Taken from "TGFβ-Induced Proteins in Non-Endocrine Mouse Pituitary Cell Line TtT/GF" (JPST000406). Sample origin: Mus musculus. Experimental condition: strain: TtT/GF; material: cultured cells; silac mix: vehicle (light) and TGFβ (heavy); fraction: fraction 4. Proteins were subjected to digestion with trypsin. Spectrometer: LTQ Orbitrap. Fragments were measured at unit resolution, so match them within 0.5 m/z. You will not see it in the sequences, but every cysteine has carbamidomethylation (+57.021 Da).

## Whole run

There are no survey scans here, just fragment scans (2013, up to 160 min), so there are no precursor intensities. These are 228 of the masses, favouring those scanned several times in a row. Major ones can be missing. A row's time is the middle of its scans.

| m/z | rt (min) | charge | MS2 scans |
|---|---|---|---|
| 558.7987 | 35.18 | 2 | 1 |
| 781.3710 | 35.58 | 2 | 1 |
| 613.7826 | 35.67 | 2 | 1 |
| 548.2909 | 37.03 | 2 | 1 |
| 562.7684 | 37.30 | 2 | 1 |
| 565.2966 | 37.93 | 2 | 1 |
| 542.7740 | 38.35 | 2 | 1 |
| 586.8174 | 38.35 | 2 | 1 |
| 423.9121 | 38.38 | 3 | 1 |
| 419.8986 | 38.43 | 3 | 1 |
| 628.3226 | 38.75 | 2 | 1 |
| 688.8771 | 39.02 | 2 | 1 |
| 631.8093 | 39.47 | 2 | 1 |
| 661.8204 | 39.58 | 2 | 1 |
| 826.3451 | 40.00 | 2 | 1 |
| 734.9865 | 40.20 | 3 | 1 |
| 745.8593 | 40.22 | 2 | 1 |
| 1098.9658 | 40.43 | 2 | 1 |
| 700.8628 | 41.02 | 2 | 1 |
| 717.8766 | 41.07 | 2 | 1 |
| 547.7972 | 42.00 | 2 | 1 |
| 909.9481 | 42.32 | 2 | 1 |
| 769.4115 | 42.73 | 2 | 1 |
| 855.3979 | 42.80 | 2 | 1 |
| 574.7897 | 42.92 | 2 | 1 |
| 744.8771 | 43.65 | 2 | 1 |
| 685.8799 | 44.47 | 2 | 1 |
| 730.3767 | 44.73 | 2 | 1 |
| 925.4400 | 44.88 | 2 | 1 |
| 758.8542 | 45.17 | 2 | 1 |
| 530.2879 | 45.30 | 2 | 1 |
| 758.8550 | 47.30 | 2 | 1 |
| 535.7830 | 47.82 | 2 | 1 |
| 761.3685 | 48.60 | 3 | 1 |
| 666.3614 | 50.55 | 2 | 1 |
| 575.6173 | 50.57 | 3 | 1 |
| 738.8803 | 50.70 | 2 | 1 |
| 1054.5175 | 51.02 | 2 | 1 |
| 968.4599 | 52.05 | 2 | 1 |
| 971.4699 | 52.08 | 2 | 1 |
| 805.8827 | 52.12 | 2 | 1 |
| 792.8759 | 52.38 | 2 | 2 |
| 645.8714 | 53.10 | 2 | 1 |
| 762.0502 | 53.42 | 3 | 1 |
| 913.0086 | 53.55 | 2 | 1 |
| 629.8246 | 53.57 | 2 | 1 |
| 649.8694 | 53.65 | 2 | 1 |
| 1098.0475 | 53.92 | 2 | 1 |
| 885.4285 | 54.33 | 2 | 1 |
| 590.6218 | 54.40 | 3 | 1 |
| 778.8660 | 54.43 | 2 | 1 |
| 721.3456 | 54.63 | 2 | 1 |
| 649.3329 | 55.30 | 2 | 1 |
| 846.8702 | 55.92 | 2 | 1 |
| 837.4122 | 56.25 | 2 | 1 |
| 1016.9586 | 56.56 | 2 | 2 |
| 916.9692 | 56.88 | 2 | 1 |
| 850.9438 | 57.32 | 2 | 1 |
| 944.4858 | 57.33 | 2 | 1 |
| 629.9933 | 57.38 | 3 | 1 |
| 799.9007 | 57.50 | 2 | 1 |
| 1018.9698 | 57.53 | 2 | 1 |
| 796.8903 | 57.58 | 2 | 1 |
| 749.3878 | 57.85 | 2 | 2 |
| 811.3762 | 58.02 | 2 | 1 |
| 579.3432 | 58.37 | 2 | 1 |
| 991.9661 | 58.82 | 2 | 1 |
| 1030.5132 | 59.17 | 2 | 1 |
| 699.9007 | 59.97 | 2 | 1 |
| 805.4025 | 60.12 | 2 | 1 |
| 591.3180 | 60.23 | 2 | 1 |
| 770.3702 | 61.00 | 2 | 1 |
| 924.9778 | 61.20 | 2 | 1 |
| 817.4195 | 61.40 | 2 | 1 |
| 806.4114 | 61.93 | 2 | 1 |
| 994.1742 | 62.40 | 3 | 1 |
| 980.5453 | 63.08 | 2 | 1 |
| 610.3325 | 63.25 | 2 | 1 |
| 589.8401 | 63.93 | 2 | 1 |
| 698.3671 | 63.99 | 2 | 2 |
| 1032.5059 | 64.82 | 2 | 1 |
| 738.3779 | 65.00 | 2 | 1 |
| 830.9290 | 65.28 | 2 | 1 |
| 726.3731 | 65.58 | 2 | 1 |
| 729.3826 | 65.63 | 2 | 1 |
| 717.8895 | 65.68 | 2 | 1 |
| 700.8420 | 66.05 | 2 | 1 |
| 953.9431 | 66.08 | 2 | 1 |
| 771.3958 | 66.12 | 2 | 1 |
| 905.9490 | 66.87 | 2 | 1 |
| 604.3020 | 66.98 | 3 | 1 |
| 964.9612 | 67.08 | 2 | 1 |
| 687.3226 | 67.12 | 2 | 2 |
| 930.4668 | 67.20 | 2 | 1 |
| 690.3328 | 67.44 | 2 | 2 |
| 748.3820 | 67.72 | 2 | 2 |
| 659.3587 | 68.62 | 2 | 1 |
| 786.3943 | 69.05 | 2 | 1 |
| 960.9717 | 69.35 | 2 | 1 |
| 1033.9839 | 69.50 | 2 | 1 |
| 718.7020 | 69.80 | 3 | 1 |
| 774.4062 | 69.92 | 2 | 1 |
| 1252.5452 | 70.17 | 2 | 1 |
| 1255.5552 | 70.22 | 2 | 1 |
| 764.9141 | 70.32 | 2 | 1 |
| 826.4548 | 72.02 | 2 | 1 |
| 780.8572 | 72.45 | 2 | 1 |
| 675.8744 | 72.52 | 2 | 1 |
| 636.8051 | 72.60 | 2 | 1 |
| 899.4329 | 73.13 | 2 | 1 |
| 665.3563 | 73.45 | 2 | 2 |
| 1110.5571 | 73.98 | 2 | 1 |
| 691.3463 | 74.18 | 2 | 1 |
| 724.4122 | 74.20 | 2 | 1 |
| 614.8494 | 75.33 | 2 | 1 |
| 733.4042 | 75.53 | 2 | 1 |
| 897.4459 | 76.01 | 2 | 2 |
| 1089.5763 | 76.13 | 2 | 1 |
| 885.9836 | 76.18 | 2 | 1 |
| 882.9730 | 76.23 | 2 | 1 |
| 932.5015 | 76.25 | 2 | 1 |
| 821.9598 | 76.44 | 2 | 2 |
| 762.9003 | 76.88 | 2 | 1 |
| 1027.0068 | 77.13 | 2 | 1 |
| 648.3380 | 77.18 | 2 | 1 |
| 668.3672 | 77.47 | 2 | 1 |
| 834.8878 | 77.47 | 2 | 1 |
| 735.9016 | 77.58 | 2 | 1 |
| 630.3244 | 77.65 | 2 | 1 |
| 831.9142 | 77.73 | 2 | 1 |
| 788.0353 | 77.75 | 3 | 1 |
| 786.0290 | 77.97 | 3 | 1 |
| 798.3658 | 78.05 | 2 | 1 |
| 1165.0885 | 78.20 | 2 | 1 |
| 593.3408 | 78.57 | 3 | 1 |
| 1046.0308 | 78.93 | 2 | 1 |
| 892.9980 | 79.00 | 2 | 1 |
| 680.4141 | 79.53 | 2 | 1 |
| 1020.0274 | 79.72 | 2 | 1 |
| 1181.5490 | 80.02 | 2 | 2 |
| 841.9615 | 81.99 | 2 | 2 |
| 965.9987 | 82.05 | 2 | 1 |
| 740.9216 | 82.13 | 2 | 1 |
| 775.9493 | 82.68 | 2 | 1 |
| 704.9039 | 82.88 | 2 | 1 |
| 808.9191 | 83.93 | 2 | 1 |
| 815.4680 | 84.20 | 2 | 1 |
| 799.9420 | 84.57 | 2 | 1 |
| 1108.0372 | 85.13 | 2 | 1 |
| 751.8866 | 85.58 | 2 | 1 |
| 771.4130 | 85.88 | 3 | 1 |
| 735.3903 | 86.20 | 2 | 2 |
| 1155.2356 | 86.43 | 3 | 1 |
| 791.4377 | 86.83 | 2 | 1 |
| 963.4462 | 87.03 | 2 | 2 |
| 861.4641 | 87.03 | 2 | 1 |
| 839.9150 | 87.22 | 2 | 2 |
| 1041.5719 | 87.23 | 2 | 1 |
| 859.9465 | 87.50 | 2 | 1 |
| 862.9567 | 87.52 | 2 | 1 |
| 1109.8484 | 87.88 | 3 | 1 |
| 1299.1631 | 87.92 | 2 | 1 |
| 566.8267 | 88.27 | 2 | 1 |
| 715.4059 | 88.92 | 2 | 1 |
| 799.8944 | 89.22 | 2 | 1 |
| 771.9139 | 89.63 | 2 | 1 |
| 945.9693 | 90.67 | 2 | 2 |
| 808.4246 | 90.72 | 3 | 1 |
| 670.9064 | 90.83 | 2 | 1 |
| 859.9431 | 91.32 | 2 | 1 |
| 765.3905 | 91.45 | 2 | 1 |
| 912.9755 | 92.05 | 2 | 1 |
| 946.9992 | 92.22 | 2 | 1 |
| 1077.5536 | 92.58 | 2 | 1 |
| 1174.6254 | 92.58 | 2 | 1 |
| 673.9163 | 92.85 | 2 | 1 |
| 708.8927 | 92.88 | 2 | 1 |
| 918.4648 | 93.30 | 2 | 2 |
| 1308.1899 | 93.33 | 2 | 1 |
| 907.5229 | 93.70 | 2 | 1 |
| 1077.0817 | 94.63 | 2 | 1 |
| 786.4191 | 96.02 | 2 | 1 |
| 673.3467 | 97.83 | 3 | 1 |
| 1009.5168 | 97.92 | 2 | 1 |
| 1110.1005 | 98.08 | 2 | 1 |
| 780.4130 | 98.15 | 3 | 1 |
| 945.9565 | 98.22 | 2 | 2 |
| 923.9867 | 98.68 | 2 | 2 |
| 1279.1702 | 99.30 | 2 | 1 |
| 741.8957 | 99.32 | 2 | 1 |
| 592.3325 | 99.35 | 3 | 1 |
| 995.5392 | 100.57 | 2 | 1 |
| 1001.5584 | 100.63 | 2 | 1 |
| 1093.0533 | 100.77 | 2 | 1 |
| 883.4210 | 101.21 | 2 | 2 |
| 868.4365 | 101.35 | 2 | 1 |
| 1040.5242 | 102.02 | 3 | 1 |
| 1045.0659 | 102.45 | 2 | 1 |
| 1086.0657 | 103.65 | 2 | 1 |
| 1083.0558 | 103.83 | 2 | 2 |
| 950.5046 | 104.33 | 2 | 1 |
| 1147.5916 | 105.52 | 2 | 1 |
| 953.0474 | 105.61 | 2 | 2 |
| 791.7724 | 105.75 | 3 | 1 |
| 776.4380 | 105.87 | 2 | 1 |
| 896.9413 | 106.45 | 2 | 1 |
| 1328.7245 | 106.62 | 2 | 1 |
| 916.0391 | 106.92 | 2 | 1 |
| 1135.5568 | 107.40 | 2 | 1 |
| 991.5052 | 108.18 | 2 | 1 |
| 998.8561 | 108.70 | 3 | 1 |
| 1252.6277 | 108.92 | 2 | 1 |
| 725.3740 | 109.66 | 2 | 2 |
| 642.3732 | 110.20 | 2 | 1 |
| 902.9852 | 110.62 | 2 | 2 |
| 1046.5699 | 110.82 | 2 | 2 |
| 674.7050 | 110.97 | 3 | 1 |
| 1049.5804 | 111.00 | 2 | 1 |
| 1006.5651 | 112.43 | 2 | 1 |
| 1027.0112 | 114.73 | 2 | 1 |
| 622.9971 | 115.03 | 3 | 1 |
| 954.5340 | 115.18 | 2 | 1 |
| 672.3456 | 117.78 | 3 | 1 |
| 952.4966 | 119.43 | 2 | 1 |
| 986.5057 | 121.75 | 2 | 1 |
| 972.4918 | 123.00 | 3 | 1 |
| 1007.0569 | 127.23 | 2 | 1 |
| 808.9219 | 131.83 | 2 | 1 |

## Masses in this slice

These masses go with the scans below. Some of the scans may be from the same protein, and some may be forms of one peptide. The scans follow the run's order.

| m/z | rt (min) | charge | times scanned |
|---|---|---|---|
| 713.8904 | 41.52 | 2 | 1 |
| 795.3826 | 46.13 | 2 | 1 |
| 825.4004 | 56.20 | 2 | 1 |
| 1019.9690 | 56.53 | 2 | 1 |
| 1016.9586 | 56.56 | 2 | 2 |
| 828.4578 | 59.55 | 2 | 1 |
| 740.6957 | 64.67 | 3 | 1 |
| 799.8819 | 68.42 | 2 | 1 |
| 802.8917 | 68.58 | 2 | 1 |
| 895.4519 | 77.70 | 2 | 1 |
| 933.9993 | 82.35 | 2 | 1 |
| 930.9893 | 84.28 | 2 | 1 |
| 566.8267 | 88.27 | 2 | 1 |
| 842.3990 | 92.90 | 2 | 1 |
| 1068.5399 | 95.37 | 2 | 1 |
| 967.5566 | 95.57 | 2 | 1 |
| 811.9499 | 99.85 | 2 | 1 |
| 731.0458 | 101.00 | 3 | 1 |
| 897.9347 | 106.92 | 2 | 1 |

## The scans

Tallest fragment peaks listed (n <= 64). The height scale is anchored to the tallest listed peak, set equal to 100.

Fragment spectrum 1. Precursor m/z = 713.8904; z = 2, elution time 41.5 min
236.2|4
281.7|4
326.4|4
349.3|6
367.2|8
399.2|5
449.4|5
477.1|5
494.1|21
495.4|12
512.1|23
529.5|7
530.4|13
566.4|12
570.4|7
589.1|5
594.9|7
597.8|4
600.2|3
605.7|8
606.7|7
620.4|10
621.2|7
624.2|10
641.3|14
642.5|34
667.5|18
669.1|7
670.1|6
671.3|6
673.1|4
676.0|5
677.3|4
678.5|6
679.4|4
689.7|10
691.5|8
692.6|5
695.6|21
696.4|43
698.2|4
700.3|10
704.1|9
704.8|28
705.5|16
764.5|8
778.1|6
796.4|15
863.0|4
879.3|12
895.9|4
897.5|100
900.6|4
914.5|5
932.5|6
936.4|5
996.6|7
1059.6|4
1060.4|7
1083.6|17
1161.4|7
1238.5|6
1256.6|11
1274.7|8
Matched peaks:
* 897.5 = y8
* 704.8 = parent-H2O^2+
* 512.1 = b5-H2O
* 667.5 = y6
* 1083.6 = y10
* 796.4 = y7
* 530.4 = b5
* 566.4 = y5
* 495.4 = y4
* 1256.6 = b12-H2O
* 1274.7 = b12
* 367.2 = y3
* 996.6 = y9
* 1060.4 = b10
* 349.3 = y3-H2O
* 932.5 = b9
* 914.5 = b9-H2O
* 449.4 = y8^2+
Likeliest peptide: ITESVTETAQTIK(+6)
Posterior probability: 99%
Source protein: Synapse-associated protein 1 (Syap1, Q9D5V6)

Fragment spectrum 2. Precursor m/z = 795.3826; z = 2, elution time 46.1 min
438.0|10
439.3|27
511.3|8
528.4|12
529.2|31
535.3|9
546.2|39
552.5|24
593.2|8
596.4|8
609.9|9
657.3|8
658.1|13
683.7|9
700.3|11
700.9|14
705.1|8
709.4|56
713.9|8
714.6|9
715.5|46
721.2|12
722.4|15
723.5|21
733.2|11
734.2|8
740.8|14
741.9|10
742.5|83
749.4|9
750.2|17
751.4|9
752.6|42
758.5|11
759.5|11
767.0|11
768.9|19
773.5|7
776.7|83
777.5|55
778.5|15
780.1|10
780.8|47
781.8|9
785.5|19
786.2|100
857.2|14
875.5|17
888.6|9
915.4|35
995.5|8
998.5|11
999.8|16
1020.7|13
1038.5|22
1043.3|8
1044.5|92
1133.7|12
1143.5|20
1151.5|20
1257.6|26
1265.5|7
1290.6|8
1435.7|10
Matched peaks:
* 1044.5 = y9
* 709.4 = y12^2+
* 715.5 = y6
* 546.2 = b5
* 915.4 = y8
* 529.2 = b5-NH3
* 439.3 = y4
* 1257.6 = y11
* 552.5 = y5
* 1038.5 = b9
* 1143.5 = y10
* 1151.5 = b10
* 875.5 = b8
* 857.2 = b8-H2O
* 658.1 = b6-NH3
* 535.3 = y5-NH3
* 657.3 = b6-H2O
* 1265.5 = b11
Likeliest peptide: TACNVEEAYINTAK(+6)
Posterior probability: 99%
Source protein: Ras-related protein Rab-2B (Rab2b, P59279)

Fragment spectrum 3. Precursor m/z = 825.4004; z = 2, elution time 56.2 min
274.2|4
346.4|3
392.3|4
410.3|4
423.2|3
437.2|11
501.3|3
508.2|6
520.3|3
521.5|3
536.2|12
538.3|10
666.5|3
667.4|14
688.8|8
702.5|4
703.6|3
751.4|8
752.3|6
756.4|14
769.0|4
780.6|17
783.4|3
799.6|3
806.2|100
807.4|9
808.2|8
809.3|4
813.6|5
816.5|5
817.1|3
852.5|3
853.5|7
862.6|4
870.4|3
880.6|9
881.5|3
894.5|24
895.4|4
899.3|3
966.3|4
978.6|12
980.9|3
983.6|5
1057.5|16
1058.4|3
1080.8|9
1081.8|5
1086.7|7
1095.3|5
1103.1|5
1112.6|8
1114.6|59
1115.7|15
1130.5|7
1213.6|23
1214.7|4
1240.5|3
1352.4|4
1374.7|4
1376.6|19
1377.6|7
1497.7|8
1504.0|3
Matched peaks:
* 1114.6 = y9
* 894.5 = y7
* 1213.6 = y10
* 1376.6 = y11
* 780.6 = y6
* 1057.5 = y8
* 1115.7 = y9 isotope
* 667.4 = y5
* 756.4 = b6
* 536.2 = b4
* 437.2 = b3
* 538.3 = y4
* 688.8 = y11^2+
* 1112.6 = b9
* 1497.7 = b12
* 1377.6 = y11 isotope
* 853.5 = b7-NH3
* 508.2 = a4
* 816.5 = parent-H2O^2+
* 983.6 = b8
* 895.4 = y7 isotope
* 769.0 = y12^2+
* 274.2 = b2
* 410.3 = y3
* 392.3 = y3-H2O
* 1214.7 = y10 isotope
* 870.4 = b7
* 852.5 = b7-H2O
* 1240.5 = b10
* 1058.4 = y8 isotope
Likeliest peptide: LCYVGYNIEQEQK(+6)
Posterior probability: 99%
Source protein: Actin-related protein 2 (Actr2, P61161)

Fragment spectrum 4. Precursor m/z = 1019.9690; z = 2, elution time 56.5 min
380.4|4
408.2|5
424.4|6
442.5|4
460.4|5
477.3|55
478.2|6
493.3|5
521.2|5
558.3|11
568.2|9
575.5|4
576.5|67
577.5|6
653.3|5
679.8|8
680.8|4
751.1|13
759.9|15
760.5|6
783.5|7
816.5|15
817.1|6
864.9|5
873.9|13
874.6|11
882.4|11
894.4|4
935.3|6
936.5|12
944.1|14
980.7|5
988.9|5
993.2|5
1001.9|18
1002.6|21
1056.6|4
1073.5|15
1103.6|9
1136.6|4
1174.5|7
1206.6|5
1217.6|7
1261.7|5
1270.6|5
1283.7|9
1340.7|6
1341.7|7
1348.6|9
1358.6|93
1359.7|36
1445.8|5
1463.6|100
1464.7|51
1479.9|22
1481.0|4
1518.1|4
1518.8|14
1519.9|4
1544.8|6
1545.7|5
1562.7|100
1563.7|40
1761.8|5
Matched peaks:
* 1463.6 = b12
* 1562.7 = b13
* 1358.6 = y12
* 576.5 = y5
* 477.3 = y4
* 1464.7 = b12 isotope
* 1563.7 = b13 isotope
* 1359.7 = y12 isotope
* 759.9 = y13^2+
* 816.5 = y14^2+
* 1073.5 = y9
* 1518.8 = y13
* 944.1 = b16^2+
* 751.1 = y13-H2O^2+
* 873.9 = y15^2+
* 936.5 = y8
* 558.3 = y5-H2O
* 1348.6 = b11
* 1103.6 = b9
* 679.8 = y12^2+
* 1174.5 = y10
* 1217.6 = b10
* 1341.7 = y12-NH3
* 577.5 = y5 isotope
* 1340.7 = y12-H2O
* 478.2 = y4 isotope
* 493.3 = a4
* 653.3 = a5
* 864.9 = y15-H2O^2+
* 1261.7 = y11
* 521.2 = b4
* 408.2 = b3
* 380.4 = y3
* 1056.6 = y9-NH3
* 1519.9 = y13 isotope
Likeliest peptide: YEDICPSTHNMDVPNIK(+6)
Posterior probability: 99%
Source protein: Eukaryotic translation initiation factor 5A-1 (Eif5a, P63242) (or a close relative)

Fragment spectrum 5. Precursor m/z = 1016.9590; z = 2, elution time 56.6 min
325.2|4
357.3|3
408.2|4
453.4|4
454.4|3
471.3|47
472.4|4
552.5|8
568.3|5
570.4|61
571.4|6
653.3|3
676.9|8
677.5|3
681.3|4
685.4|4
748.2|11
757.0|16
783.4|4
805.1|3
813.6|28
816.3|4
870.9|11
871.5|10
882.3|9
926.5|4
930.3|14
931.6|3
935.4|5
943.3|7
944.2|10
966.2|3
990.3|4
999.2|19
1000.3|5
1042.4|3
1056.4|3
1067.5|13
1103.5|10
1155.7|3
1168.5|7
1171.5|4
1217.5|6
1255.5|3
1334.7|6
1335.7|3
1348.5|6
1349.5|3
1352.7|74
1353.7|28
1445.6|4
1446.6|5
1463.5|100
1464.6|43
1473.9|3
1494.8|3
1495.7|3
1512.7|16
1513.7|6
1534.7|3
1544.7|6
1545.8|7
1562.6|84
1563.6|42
Relative to scan 4, this peptide measures about 6.02 Da lighter. Recurring here: scan 4's b3, b9, b10, b11, b12, b13 and b16^2+. Moved by the same mass: scan 4's y4 to 471.3, y5 to 570.4, y8 to 930.3, y9 to 1067.5, y10 to 1168.5.
Matched peaks:
* 1463.5 = b12
* 1562.6 = b13
* 1352.7 = y12
* 570.4 = y5
* 471.3 = y4
* 1464.6 = b12 isotope
* 1563.6 = b13 isotope
* 813.6 = y14^2+
* 1353.7 = y12 isotope
* 757.0 = y13^2+
* 1512.7 = y13
* 930.3 = y8
* 1067.5 = y9
* 870.9 = y15^2+
* 944.2 = b16^2+
* 1103.5 = b9
* 552.5 = y5-H2O or b9^2+
* 676.9 = y12^2+
* 1168.5 = y10
* 1348.5 = b11
* 1217.5 = b10
* 571.4 = y5 isotope
* 1513.7 = y13 isotope
* 1544.7 = b13-H2O
* 1334.7 = y12-H2O
* 1446.6 = b12-NH3
* 816.3 = y7
* 681.3 = b5
* 685.4 = y6
* 408.2 = b3
* 472.4 = y4 isotope
* 1445.6 = b12-H2O
* 453.4 = y4-H2O
* 1494.8 = y13-H2O
* 1349.5 = b11 isotope
* 653.3 = a5
* 1534.7 = a13
* 357.3 = y3-NH3
Likeliest peptide: YEDICPSTHNMDVPNIK
Posterior probability: 99%
Source protein: Eukaryotic translation initiation factor 5A-1 (Eif5a, P63242) (or a close relative)

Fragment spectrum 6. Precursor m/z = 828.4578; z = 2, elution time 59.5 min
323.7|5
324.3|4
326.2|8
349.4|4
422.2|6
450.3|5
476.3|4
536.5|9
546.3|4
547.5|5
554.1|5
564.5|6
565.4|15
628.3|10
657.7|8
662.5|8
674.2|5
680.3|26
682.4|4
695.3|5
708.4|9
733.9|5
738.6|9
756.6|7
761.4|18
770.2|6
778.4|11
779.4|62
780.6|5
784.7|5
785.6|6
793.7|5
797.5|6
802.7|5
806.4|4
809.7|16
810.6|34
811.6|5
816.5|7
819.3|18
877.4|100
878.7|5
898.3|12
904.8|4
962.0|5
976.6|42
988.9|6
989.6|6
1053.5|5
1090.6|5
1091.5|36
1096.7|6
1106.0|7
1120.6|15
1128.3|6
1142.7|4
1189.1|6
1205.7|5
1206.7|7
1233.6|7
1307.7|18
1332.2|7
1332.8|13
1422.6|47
Matched peaks:
* 877.4 = y8
* 779.4 = b7
* 1422.6 = y13
* 976.6 = y9
* 1091.5 = y10
* 680.3 = b6
* 761.4 = b7-H2O
* 819.3 = parent-H2O^2+
* 1307.7 = y12
* 565.4 = b5
* 1120.6 = b10
* 1332.8 = b12
* 536.5 = y5
* 662.5 = b6-H2O
* 1233.6 = b11
* 1206.7 = y11
* 422.2 = a4
* 450.3 = b4
* 1205.7 = a11
* 324.3 = y3
* 349.4 = b3
* 546.3 = y10^2+
Likeliest peptide: VK(+6)DTDDVPMILVGNK(+6)
Posterior probability: 99%
Source protein: Ras-related protein Rap-1b (Rap1b, Q99JI6)

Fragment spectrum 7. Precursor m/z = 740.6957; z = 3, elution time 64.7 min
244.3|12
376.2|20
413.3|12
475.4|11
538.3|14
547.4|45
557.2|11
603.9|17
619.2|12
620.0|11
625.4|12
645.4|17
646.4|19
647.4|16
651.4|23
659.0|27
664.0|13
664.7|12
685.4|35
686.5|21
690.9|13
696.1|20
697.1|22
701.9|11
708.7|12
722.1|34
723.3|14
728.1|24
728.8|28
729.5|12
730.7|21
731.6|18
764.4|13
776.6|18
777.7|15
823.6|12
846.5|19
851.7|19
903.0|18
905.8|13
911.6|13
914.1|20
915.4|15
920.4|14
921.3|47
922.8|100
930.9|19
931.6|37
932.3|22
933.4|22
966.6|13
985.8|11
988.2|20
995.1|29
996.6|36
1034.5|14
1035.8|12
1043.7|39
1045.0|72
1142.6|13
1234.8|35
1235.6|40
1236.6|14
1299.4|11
Matched peaks:
* 922.8 = b17^2+
* 995.1 = b19^2+
* 376.2 = y4
* 914.1 = b17-H2O^2+
* 646.4 = b12^2+
* 966.6 = b18^2+
* 729.5 = b14-H2O^2+
* 619.2 = y11^2+
Likeliest peptide: DEAEKTPVGGCFLAQLQSGGR
Posterior probability: 60%
Source protein: Integrin alpha-IIb (Itga2b, Q9QUM0), if the peptide is right

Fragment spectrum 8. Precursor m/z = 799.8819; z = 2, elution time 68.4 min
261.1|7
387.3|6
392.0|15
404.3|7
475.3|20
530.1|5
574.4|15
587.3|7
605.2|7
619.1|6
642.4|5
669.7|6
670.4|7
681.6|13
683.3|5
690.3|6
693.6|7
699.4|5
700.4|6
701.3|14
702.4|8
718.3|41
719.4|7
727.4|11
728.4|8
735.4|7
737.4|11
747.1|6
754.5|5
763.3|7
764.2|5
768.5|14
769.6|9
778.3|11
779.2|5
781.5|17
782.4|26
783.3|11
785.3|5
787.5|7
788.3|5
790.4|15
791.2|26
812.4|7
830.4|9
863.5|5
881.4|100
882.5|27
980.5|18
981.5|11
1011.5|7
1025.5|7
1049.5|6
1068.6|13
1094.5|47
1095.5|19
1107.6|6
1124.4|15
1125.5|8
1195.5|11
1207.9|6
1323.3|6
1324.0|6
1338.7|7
Matched peaks:
* 881.4 = y8
* 1094.5 = y10
* 718.3 = b6
* 882.5 = y8 isotope
* 791.2 = parent-H2O^2+
* 475.3 = y4
* 1095.5 = y10 isotope
* 980.5 = y9
* 1124.4 = b10
* 392.0 = b3
* 574.4 = y5
* 701.3 = b6-NH3
* 981.5 = y9 isotope
* 1195.5 = b11
* 737.4 = y6
* 1125.5 = b10 isotope
* 702.4 = b6-NH3 isotope
* 1025.5 = b9
* 787.5 = b7-H2O
* 1338.7 = y12
* 404.3 = y3
* 261.1 = b2
* 1107.6 = b10-NH3
* 619.1 = b5
* 700.4 = b6-H2O
* 690.3 = a6
* 863.5 = y8-H2O
Likeliest peptide: MEMINVSGYVAQEK
Posterior probability: 99%
Source protein: Lon protease homolog, mitochondrial (Lonp1, Q8CGK3)

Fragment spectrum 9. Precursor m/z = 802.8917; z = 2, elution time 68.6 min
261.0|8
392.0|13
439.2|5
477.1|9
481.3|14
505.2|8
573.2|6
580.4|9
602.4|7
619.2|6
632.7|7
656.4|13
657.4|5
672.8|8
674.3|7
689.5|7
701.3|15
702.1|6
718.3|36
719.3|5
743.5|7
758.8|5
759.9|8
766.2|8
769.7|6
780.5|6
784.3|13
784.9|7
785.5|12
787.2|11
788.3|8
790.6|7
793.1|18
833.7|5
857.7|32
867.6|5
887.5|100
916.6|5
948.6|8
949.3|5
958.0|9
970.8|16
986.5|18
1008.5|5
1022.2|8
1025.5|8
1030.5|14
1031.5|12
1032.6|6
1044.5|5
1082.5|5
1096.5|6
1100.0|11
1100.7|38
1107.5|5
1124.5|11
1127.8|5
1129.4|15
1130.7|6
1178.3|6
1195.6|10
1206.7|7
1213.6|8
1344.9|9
Relative to scan 8, this peptide measures about 6.02 Da heavier. Recurring here: scan 8's b2, b3, b5, b6, b9 and b10. Shifted by that mass: scan 8's y4 to 481.3, y5 to 580.4, y6 to 743.5, y8 to 887.5, y9 to 986.5.
Matched peaks:
* 887.5 = y8
* 1100.7 = y10
* 718.3 = b6
* 986.5 = y9
* 701.3 = b6-NH3
* 481.3 = y4
* 392.0 = b3
* 1124.5 = b10
* 1195.6 = y11-H2O or b11
* 580.4 = y5
* 1344.9 = y12
* 477.1 = a4
* 1213.6 = y11
* 261.0 = b2
* 505.2 = b4
* 1025.5 = b9
* 672.8 = y12^2+
* 743.5 = y6
* 619.2 = b5
* 702.1 = b6-NH3 isotope
* 1096.5 = a10
* 719.3 = b6 isotope
* 1107.5 = b10-NH3
* 1082.5 = y10-H2O
* 1008.5 = b9-NH3
Likeliest peptide: MEMINVSGYVAQEK(+6)
Posterior probability: 99%
Source protein: Lon protease homolog, mitochondrial (Lonp1, Q8CGK3)

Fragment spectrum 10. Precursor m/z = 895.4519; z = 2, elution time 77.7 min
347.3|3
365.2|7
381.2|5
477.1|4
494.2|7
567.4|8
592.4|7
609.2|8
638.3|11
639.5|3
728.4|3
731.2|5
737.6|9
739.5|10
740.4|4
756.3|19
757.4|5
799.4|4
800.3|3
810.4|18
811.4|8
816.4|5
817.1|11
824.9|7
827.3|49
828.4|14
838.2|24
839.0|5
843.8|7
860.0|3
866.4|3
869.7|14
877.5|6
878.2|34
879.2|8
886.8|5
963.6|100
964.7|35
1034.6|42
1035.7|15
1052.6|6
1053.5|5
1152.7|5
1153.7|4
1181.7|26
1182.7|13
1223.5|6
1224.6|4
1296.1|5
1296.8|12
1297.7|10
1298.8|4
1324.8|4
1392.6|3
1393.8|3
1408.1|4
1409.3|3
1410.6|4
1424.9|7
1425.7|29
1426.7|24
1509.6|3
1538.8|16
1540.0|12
Matched peaks:
* 963.6 = y8
* 827.3 = b7
* 1034.6 = y9
* 964.7 = y8 isotope
* 1425.7 = y12
* 1181.7 = y10
* 1426.7 = y12 isotope
* 756.3 = b6
* 810.4 = b7-NH3
* 1538.8 = y13
* 1035.7 = y9 isotope
* 828.4 = b7 isotope
* 1182.7 = y10 isotope
* 1540.0 = y13 isotope
* 1296.8 = y11
* 638.3 = y5
* 1297.7 = y11 isotope
* 739.5 = b6-NH3
* 737.6 = y6
* 609.2 = b5
* 811.4 = b7-NH3 isotope
* 567.4 = y4
* 365.2 = b3
* 592.4 = b5-NH3
* 494.2 = b4
* 1223.5 = b11
* 757.4 = b6 isotope
* 1152.7 = b10
* 381.2 = y3
* 1053.5 = b9
* 477.1 = b4-NH3
* 799.4 = a7
* 1153.7 = b10 isotope
* 1224.6 = b11 isotope
* 740.4 = b6-NH3 isotope
* 1393.8 = b12-NH3 isotope
* 1392.6 = b12-NH3
* 347.3 = b3-H2O
* 639.5 = y5 isotope
* 866.4 = y7
* 728.4 = a6
Likeliest peptide: NHIEDFAPEVAWVTR(+6)
Posterior probability: 99%
Source protein: Bifunctional glutamate/proline--tRNA ligase (Eprs1, Q8CGC7)

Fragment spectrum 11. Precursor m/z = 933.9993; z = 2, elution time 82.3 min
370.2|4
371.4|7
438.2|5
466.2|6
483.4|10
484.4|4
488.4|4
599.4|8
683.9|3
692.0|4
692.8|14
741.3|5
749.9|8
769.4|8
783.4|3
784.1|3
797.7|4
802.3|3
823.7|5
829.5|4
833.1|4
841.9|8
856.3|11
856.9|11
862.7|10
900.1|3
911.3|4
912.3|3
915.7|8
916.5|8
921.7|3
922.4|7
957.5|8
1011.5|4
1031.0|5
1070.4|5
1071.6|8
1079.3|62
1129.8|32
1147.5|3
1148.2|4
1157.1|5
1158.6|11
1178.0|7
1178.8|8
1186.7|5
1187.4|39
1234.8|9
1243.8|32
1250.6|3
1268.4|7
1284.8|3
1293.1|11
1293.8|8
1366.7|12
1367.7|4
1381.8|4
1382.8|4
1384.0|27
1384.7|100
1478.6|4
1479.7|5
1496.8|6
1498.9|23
Matched peaks:
* 1384.7 = y13
* 1384.0 = b14
* 1498.9 = y14
* 692.8 = y13^2+
* 1366.7 = b14-NH3 or y13-H2O
* 1158.6 = y11
* 856.3 = y8
* 483.4 = b5
* 749.9 = y14^2+
* 769.4 = y7
* 599.4 = y5
* 957.5 = y9
* 1071.6 = y10
* 371.4 = y3
* 1496.8 = b15
* 1479.7 = b15-NH3
* 1011.5 = b10
* 1250.6 = b13-H2O
Likeliest peptide: LAALNPESNTSGLDIFAK(+6)
Posterior probability: 99%
Source protein: Chloride intracellular channel protein 1 (Clic1, Q9Z1Q5)

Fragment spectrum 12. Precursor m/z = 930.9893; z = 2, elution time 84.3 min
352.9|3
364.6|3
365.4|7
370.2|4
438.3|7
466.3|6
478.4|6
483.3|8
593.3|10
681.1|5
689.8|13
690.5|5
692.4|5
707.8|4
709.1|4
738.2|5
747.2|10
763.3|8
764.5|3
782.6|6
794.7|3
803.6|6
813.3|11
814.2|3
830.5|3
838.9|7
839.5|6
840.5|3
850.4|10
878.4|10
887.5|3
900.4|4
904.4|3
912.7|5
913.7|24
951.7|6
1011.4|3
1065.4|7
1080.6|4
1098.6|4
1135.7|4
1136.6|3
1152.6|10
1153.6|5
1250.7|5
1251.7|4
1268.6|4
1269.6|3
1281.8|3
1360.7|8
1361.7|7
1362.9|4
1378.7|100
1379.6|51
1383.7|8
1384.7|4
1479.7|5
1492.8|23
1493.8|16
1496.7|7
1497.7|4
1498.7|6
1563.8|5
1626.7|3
Against scan 11, the neutral mass is about 6.02 Da lighter. Shared peaks include that scan's b5, b10, b14 and b15. Shifted by that mass: that scan's y5 to 593.3, y7 to 763.3, y8 to 850.4, y11 to 1152.6, y13 to 1378.7.
Matched peaks:
* 1378.7 = y13
* 1379.6 = y13 isotope
* 1492.8 = y14
* 1493.8 = y14 isotope
* 689.8 = y13^2+
* 850.4 = y8
* 593.3 = y5
* 1152.6 = y11
* 747.2 = y14^2+
* 1360.7 = y13-H2O
* 1383.7 = b14
* 483.3 = b5
* 763.3 = y7
* 1496.7 = b15
* 838.9 = y16^2+
* 466.3 = b5-NH3
* 803.6 = y15^2+
* 478.4 = y4
* 692.4 = b7-NH3
* 1250.7 = b13-H2O
* 1479.7 = b15-NH3
* 1153.6 = y11 isotope
* 1098.6 = b11
* 1497.7 = b15 isotope
* 1268.6 = b13
* 1384.7 = b14 isotope
* 1080.6 = b11-H2O
* 1281.8 = y12
* 764.5 = y7 isotope
* 1269.6 = b13 isotope
* 1011.4 = b10
Likeliest peptide: LAALNPESNTSGLDIFAK
Posterior probability: 99%
Source protein: Chloride intracellular channel protein 1 (Clic1, Q9Z1Q5)

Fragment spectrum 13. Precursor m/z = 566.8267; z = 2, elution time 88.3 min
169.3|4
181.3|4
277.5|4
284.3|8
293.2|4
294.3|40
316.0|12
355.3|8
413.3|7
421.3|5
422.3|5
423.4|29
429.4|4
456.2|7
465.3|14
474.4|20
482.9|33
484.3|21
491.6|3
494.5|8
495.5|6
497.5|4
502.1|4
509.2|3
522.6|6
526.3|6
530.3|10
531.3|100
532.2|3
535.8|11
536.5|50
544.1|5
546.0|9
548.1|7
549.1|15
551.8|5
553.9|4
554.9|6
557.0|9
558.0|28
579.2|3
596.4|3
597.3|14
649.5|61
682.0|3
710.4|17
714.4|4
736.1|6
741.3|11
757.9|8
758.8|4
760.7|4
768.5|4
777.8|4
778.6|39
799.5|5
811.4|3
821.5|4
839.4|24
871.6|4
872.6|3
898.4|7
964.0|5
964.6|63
Matched peaks:
* 531.3 = y8^2+
* 964.6 = y7
* 649.5 = y5
* 536.5 = y4
* 294.3 = y2
* 778.6 = y6
* 482.9 = y7^2+
* 423.4 = y3
* 558.0 = parent-H2O^2+
* 839.4 = b7
* 484.3 = b4
* 710.4 = b6
* 597.3 = b5
* 355.3 = b3
* 181.3 = y1
* 169.3 = b2
* 821.5 = b7-H2O
Likeliest peptide: APWELLELR(+6)
Posterior probability: 99%
Source protein: Tyrosine--tRNA ligase, cytoplasmic (Yars1, Q91WQ3)

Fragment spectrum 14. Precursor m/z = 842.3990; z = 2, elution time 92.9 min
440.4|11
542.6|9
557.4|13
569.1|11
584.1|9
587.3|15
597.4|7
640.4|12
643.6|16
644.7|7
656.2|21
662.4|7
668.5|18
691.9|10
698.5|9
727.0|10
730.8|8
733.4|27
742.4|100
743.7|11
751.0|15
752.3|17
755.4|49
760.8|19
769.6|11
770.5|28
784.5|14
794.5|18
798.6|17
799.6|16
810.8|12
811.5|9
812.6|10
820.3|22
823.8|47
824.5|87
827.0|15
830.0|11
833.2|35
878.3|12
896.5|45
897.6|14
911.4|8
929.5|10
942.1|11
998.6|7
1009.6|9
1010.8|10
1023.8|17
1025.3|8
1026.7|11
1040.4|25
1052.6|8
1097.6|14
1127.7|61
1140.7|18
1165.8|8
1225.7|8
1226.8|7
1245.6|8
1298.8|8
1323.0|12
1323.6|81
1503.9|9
Matched peaks:
* 742.4 = y12^2+
* 1323.6 = y11
* 1127.7 = y9
* 755.4 = y6
* 833.2 = parent-H2O^2+
* 1040.4 = y8
* 668.5 = y5
* 557.4 = b5
* 929.5 = b8
* 1503.9 = b13
* 911.4 = b8-H2O
* 662.4 = y11^2+
* 998.6 = b9-H2O
* 597.4 = y4
Likeliest peptide: SLCPVSWVSAWDDR(+6)
Posterior probability: 99%
Source protein: Cytochrome c oxidase subunit 6B1 (Cox6b1, P56391)

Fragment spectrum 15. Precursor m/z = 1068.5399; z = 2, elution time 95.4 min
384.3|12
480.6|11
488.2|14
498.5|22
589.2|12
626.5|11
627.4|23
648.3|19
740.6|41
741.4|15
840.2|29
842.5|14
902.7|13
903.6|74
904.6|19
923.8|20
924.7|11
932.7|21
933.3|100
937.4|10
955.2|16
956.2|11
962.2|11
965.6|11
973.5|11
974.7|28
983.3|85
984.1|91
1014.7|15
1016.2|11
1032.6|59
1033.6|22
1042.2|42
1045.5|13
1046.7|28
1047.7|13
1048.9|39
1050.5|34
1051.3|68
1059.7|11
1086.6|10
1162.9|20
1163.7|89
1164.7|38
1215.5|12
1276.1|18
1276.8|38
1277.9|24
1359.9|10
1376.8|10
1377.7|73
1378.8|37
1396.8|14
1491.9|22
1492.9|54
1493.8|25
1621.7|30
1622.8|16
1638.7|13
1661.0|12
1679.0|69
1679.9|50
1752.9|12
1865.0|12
Matched peaks:
* 933.3 = y15^2+
* 1163.7 = y9
* 903.6 = y7
* 1377.7 = y11
* 1679.0 = y14
* 1032.6 = y8
* 1492.9 = y12
* 1679.9 = y14 isotope
* 740.6 = y6
* 1164.7 = y9 isotope
* 1276.8 = y10
* 1378.8 = y11 isotope
* 1621.7 = y13
* 840.2 = y14^2+
* 974.7 = y16-H2O^2+
* 1493.8 = y12 isotope
* 1277.9 = y10 isotope
* 627.4 = y5
* 498.5 = y4
* 1033.6 = y8 isotope
* 904.6 = y7 isotope
* 1622.8 = y13 isotope
* 1014.7 = y8-H2O
* 842.5 = b8-H2O
* 1396.8 = b12
* 1638.7 = b14
* 1215.5 = b11-H2O
* 1752.9 = b15
* 1865.0 = y15
* 384.3 = y3
* 1059.7 = parent-H2O^2+
* 626.5 = b6-H2O
* 973.5 = b9
* 1086.6 = b10-H2O
Likeliest peptide: GITWGEDTLMEYLENPK(+6)K(+6)
Posterior probability: 99%
Source protein: Cytochrome c, somatic (Cycs, P62897)

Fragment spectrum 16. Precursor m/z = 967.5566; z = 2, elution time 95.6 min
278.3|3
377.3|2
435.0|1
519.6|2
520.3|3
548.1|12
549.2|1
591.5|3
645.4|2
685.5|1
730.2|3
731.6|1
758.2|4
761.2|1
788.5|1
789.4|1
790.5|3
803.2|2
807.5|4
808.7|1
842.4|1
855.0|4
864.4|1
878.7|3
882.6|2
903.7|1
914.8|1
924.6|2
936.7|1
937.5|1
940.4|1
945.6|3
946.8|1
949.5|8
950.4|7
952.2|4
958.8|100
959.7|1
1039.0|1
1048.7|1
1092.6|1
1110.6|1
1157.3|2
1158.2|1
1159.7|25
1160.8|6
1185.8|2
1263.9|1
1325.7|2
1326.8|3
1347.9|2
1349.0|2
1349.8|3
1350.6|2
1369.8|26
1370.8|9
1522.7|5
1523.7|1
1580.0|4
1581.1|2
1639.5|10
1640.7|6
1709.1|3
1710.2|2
Matched peaks:
* 958.8 = parent-H2O^2+
* 1369.8 = y13
* 1159.7 = y11
* 1370.8 = y13 isotope
* 949.5 = y9
* 1160.8 = y11 isotope
* 807.5 = y7
* 855.0 = y16^2+
* 1580.0 = y15
* 591.5 = y5
* 878.7 = y8
* 278.3 = y2
* 1709.1 = y16
* 1326.8 = b13-NH3
* 1710.2 = y16 isotope
* 377.3 = y3
* 1325.7 = b13-H2O
* 645.4 = b6-NH3
* 1581.1 = y15 isotope
* 808.7 = y7 isotope
Likeliest peptide: QPEPLPLPLAASETLVPR(+6)
Posterior probability: 99%
Source protein: Pericentriolar material 1 protein (Pcm1, Q9R0L6)

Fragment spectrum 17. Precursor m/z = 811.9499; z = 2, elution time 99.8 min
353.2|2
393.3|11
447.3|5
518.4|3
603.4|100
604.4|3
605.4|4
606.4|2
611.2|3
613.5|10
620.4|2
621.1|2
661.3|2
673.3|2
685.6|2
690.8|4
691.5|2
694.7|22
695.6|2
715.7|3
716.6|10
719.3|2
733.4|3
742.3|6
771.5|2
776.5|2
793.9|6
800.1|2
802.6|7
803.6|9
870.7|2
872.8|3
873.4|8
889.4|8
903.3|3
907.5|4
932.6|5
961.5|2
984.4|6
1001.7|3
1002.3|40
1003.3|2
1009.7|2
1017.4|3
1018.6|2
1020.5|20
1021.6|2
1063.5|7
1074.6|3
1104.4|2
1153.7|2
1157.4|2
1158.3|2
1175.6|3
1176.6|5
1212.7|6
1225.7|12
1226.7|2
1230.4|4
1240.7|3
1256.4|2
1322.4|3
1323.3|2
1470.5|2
Matched peaks:
* 603.4 = y5
* 1020.5 = b9
* 393.3 = y3
* 716.6 = y6
* 1063.5 = y9
* 1212.7 = b11-H2O
* 932.6 = y8
* 1176.6 = y10
* 447.3 = b4
* 907.5 = b8
* 604.4 = y5 isotope
* 1021.6 = b9 isotope
Likeliest peptide: FVSILMESIPLPDR(+6)
Posterior probability: 99%
Source protein: Purine nucleoside phosphorylase (Pnp, P23492)

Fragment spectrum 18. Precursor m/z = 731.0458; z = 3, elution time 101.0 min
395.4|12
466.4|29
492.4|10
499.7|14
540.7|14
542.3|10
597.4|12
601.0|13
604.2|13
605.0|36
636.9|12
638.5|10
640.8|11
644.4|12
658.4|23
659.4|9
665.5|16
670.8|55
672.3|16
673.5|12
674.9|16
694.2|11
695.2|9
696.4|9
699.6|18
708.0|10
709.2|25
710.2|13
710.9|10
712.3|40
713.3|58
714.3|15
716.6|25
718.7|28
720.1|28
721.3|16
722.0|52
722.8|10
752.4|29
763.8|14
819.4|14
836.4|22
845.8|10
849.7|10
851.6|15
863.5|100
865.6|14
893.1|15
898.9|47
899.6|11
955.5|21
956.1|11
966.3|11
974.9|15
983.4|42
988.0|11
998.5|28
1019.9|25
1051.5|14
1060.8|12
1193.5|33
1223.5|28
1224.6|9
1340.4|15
Matched peaks:
* 863.5 = b15^2+
* 670.8 = b11^2+
* 898.9 = b16^2+
* 983.4 = b8
* 605.0 = y11^2+
* 1193.5 = b10
* 752.4 = y7
* 466.4 = y4
* 998.5 = y9
* 836.4 = b7
* 955.5 = b17^2+ or a8
* 665.5 = y6
* 851.6 = y8
* 499.7 = y9^2+
* 540.7 = b9^2+
* 597.4 = b10^2+
* 395.4 = y3
* 966.3 = b8-NH3
Likeliest peptide: LGVENCYFPIFVSQAALEK(+6)
Posterior probability: 99%
Source protein: Bifunctional glutamate/proline--tRNA ligase (Eprs1, Q8CGC7)

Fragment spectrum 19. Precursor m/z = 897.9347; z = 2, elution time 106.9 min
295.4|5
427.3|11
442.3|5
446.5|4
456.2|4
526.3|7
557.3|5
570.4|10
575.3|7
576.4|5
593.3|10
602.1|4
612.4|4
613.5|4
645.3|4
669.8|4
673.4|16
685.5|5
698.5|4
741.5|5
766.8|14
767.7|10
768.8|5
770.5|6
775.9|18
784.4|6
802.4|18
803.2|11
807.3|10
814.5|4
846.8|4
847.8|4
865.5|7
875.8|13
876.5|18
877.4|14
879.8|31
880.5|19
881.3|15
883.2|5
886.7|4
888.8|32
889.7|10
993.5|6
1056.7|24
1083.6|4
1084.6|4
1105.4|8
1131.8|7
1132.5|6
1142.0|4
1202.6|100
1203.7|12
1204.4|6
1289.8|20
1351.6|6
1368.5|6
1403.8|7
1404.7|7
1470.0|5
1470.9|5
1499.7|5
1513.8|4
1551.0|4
Matched peaks:
* 1202.6 = y10
* 888.8 = parent-H2O^2+
* 1289.8 = y11
* 802.4 = y6
* 876.5 = b8-H2O
* 775.9 = y13^2+
* 673.4 = y5
* 1203.7 = y10 isotope
* 427.3 = y3
* 593.3 = b5
* 1105.4 = y9 or b10-NH3
* 1404.7 = y12 isotope
* 526.3 = y4
* 1403.8 = y12
* 575.3 = b5-H2O
* 993.5 = b9
* 1351.6 = b12-NH3
* 784.4 = y6-H2O
* 442.3 = y7-H2O^2+
* 1499.7 = b13
* 645.3 = y11^2+
Likeliest peptide: LMFNSPGFVEFVMDR(+6)
Posterior probability: 99%
Source protein: 26S proteasome non-ATPase regulatory subunit 5 (Psmd5, Q8BJY1)

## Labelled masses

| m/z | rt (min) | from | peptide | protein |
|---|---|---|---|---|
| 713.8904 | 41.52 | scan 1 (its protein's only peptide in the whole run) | ITESVTETAQTIK(+6) | Syap1 (rests on one peptide) |
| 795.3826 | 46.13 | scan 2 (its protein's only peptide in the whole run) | TACNVEEAYINTAK(+6) | Rab2b (rests on one peptide) |
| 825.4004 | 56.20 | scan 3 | LCYVGYNIEQEQK(+6) | Actr2 |
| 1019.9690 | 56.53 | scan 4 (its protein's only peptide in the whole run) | YEDICPSTHNMDVPNIK(+6) | Eif5a (or a close relative) (rests on one peptide) |
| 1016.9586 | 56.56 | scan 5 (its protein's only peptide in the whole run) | YEDICPSTHNMDVPNIK | Eif5a (or a close relative) (rests on one peptide) |
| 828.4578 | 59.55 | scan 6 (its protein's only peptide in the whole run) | VK(+6)DTDDVPMILVGNK(+6) | Rap1b (rests on one peptide) |
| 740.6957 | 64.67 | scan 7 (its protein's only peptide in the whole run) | DEAEKTPVGGCFLAQLQSGGR (uncertain) | Itga2b, if the peptide is right (rests on one peptide) |
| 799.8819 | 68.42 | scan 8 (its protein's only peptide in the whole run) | MEMINVSGYVAQEK | Lonp1 (rests on one peptide) |
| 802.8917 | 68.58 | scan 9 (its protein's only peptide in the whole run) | MEMINVSGYVAQEK(+6) | Lonp1 (rests on one peptide) |
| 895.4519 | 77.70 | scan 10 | NHIEDFAPEVAWVTR(+6) | Eprs1 |
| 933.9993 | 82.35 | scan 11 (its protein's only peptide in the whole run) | LAALNPESNTSGLDIFAK(+6) | Clic1 (rests on one peptide) |
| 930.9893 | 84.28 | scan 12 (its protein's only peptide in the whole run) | LAALNPESNTSGLDIFAK | Clic1 (rests on one peptide) |
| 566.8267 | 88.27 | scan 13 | APWELLELR(+6) | Yars1 |
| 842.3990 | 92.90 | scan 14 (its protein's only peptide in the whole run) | SLCPVSWVSAWDDR(+6) | Cox6b1 (rests on one peptide) |
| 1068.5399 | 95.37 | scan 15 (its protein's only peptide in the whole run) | GITWGEDTLMEYLENPK(+6)K(+6) | Cycs (rests on one peptide) |
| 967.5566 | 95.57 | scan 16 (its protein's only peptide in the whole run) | QPEPLPLPLAASETLVPR(+6) | Pcm1 (rests on one peptide) |
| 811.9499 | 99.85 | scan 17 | FVSILMESIPLPDR(+6) | Pnp |
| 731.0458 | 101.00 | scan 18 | LGVENCYFPIFVSQAALEK(+6) | Eprs1 |
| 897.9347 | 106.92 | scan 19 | LMFNSPGFVEFVMDR(+6) | Psmd5 |

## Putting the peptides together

- Scans 10 and 18: 2 peptides of Bifunctional glutamate/proline--tRNA ligase (Eprs1, Q8CGC7). These scans cover residues 1071-1089 and 1092-1106 of its 1512 residues.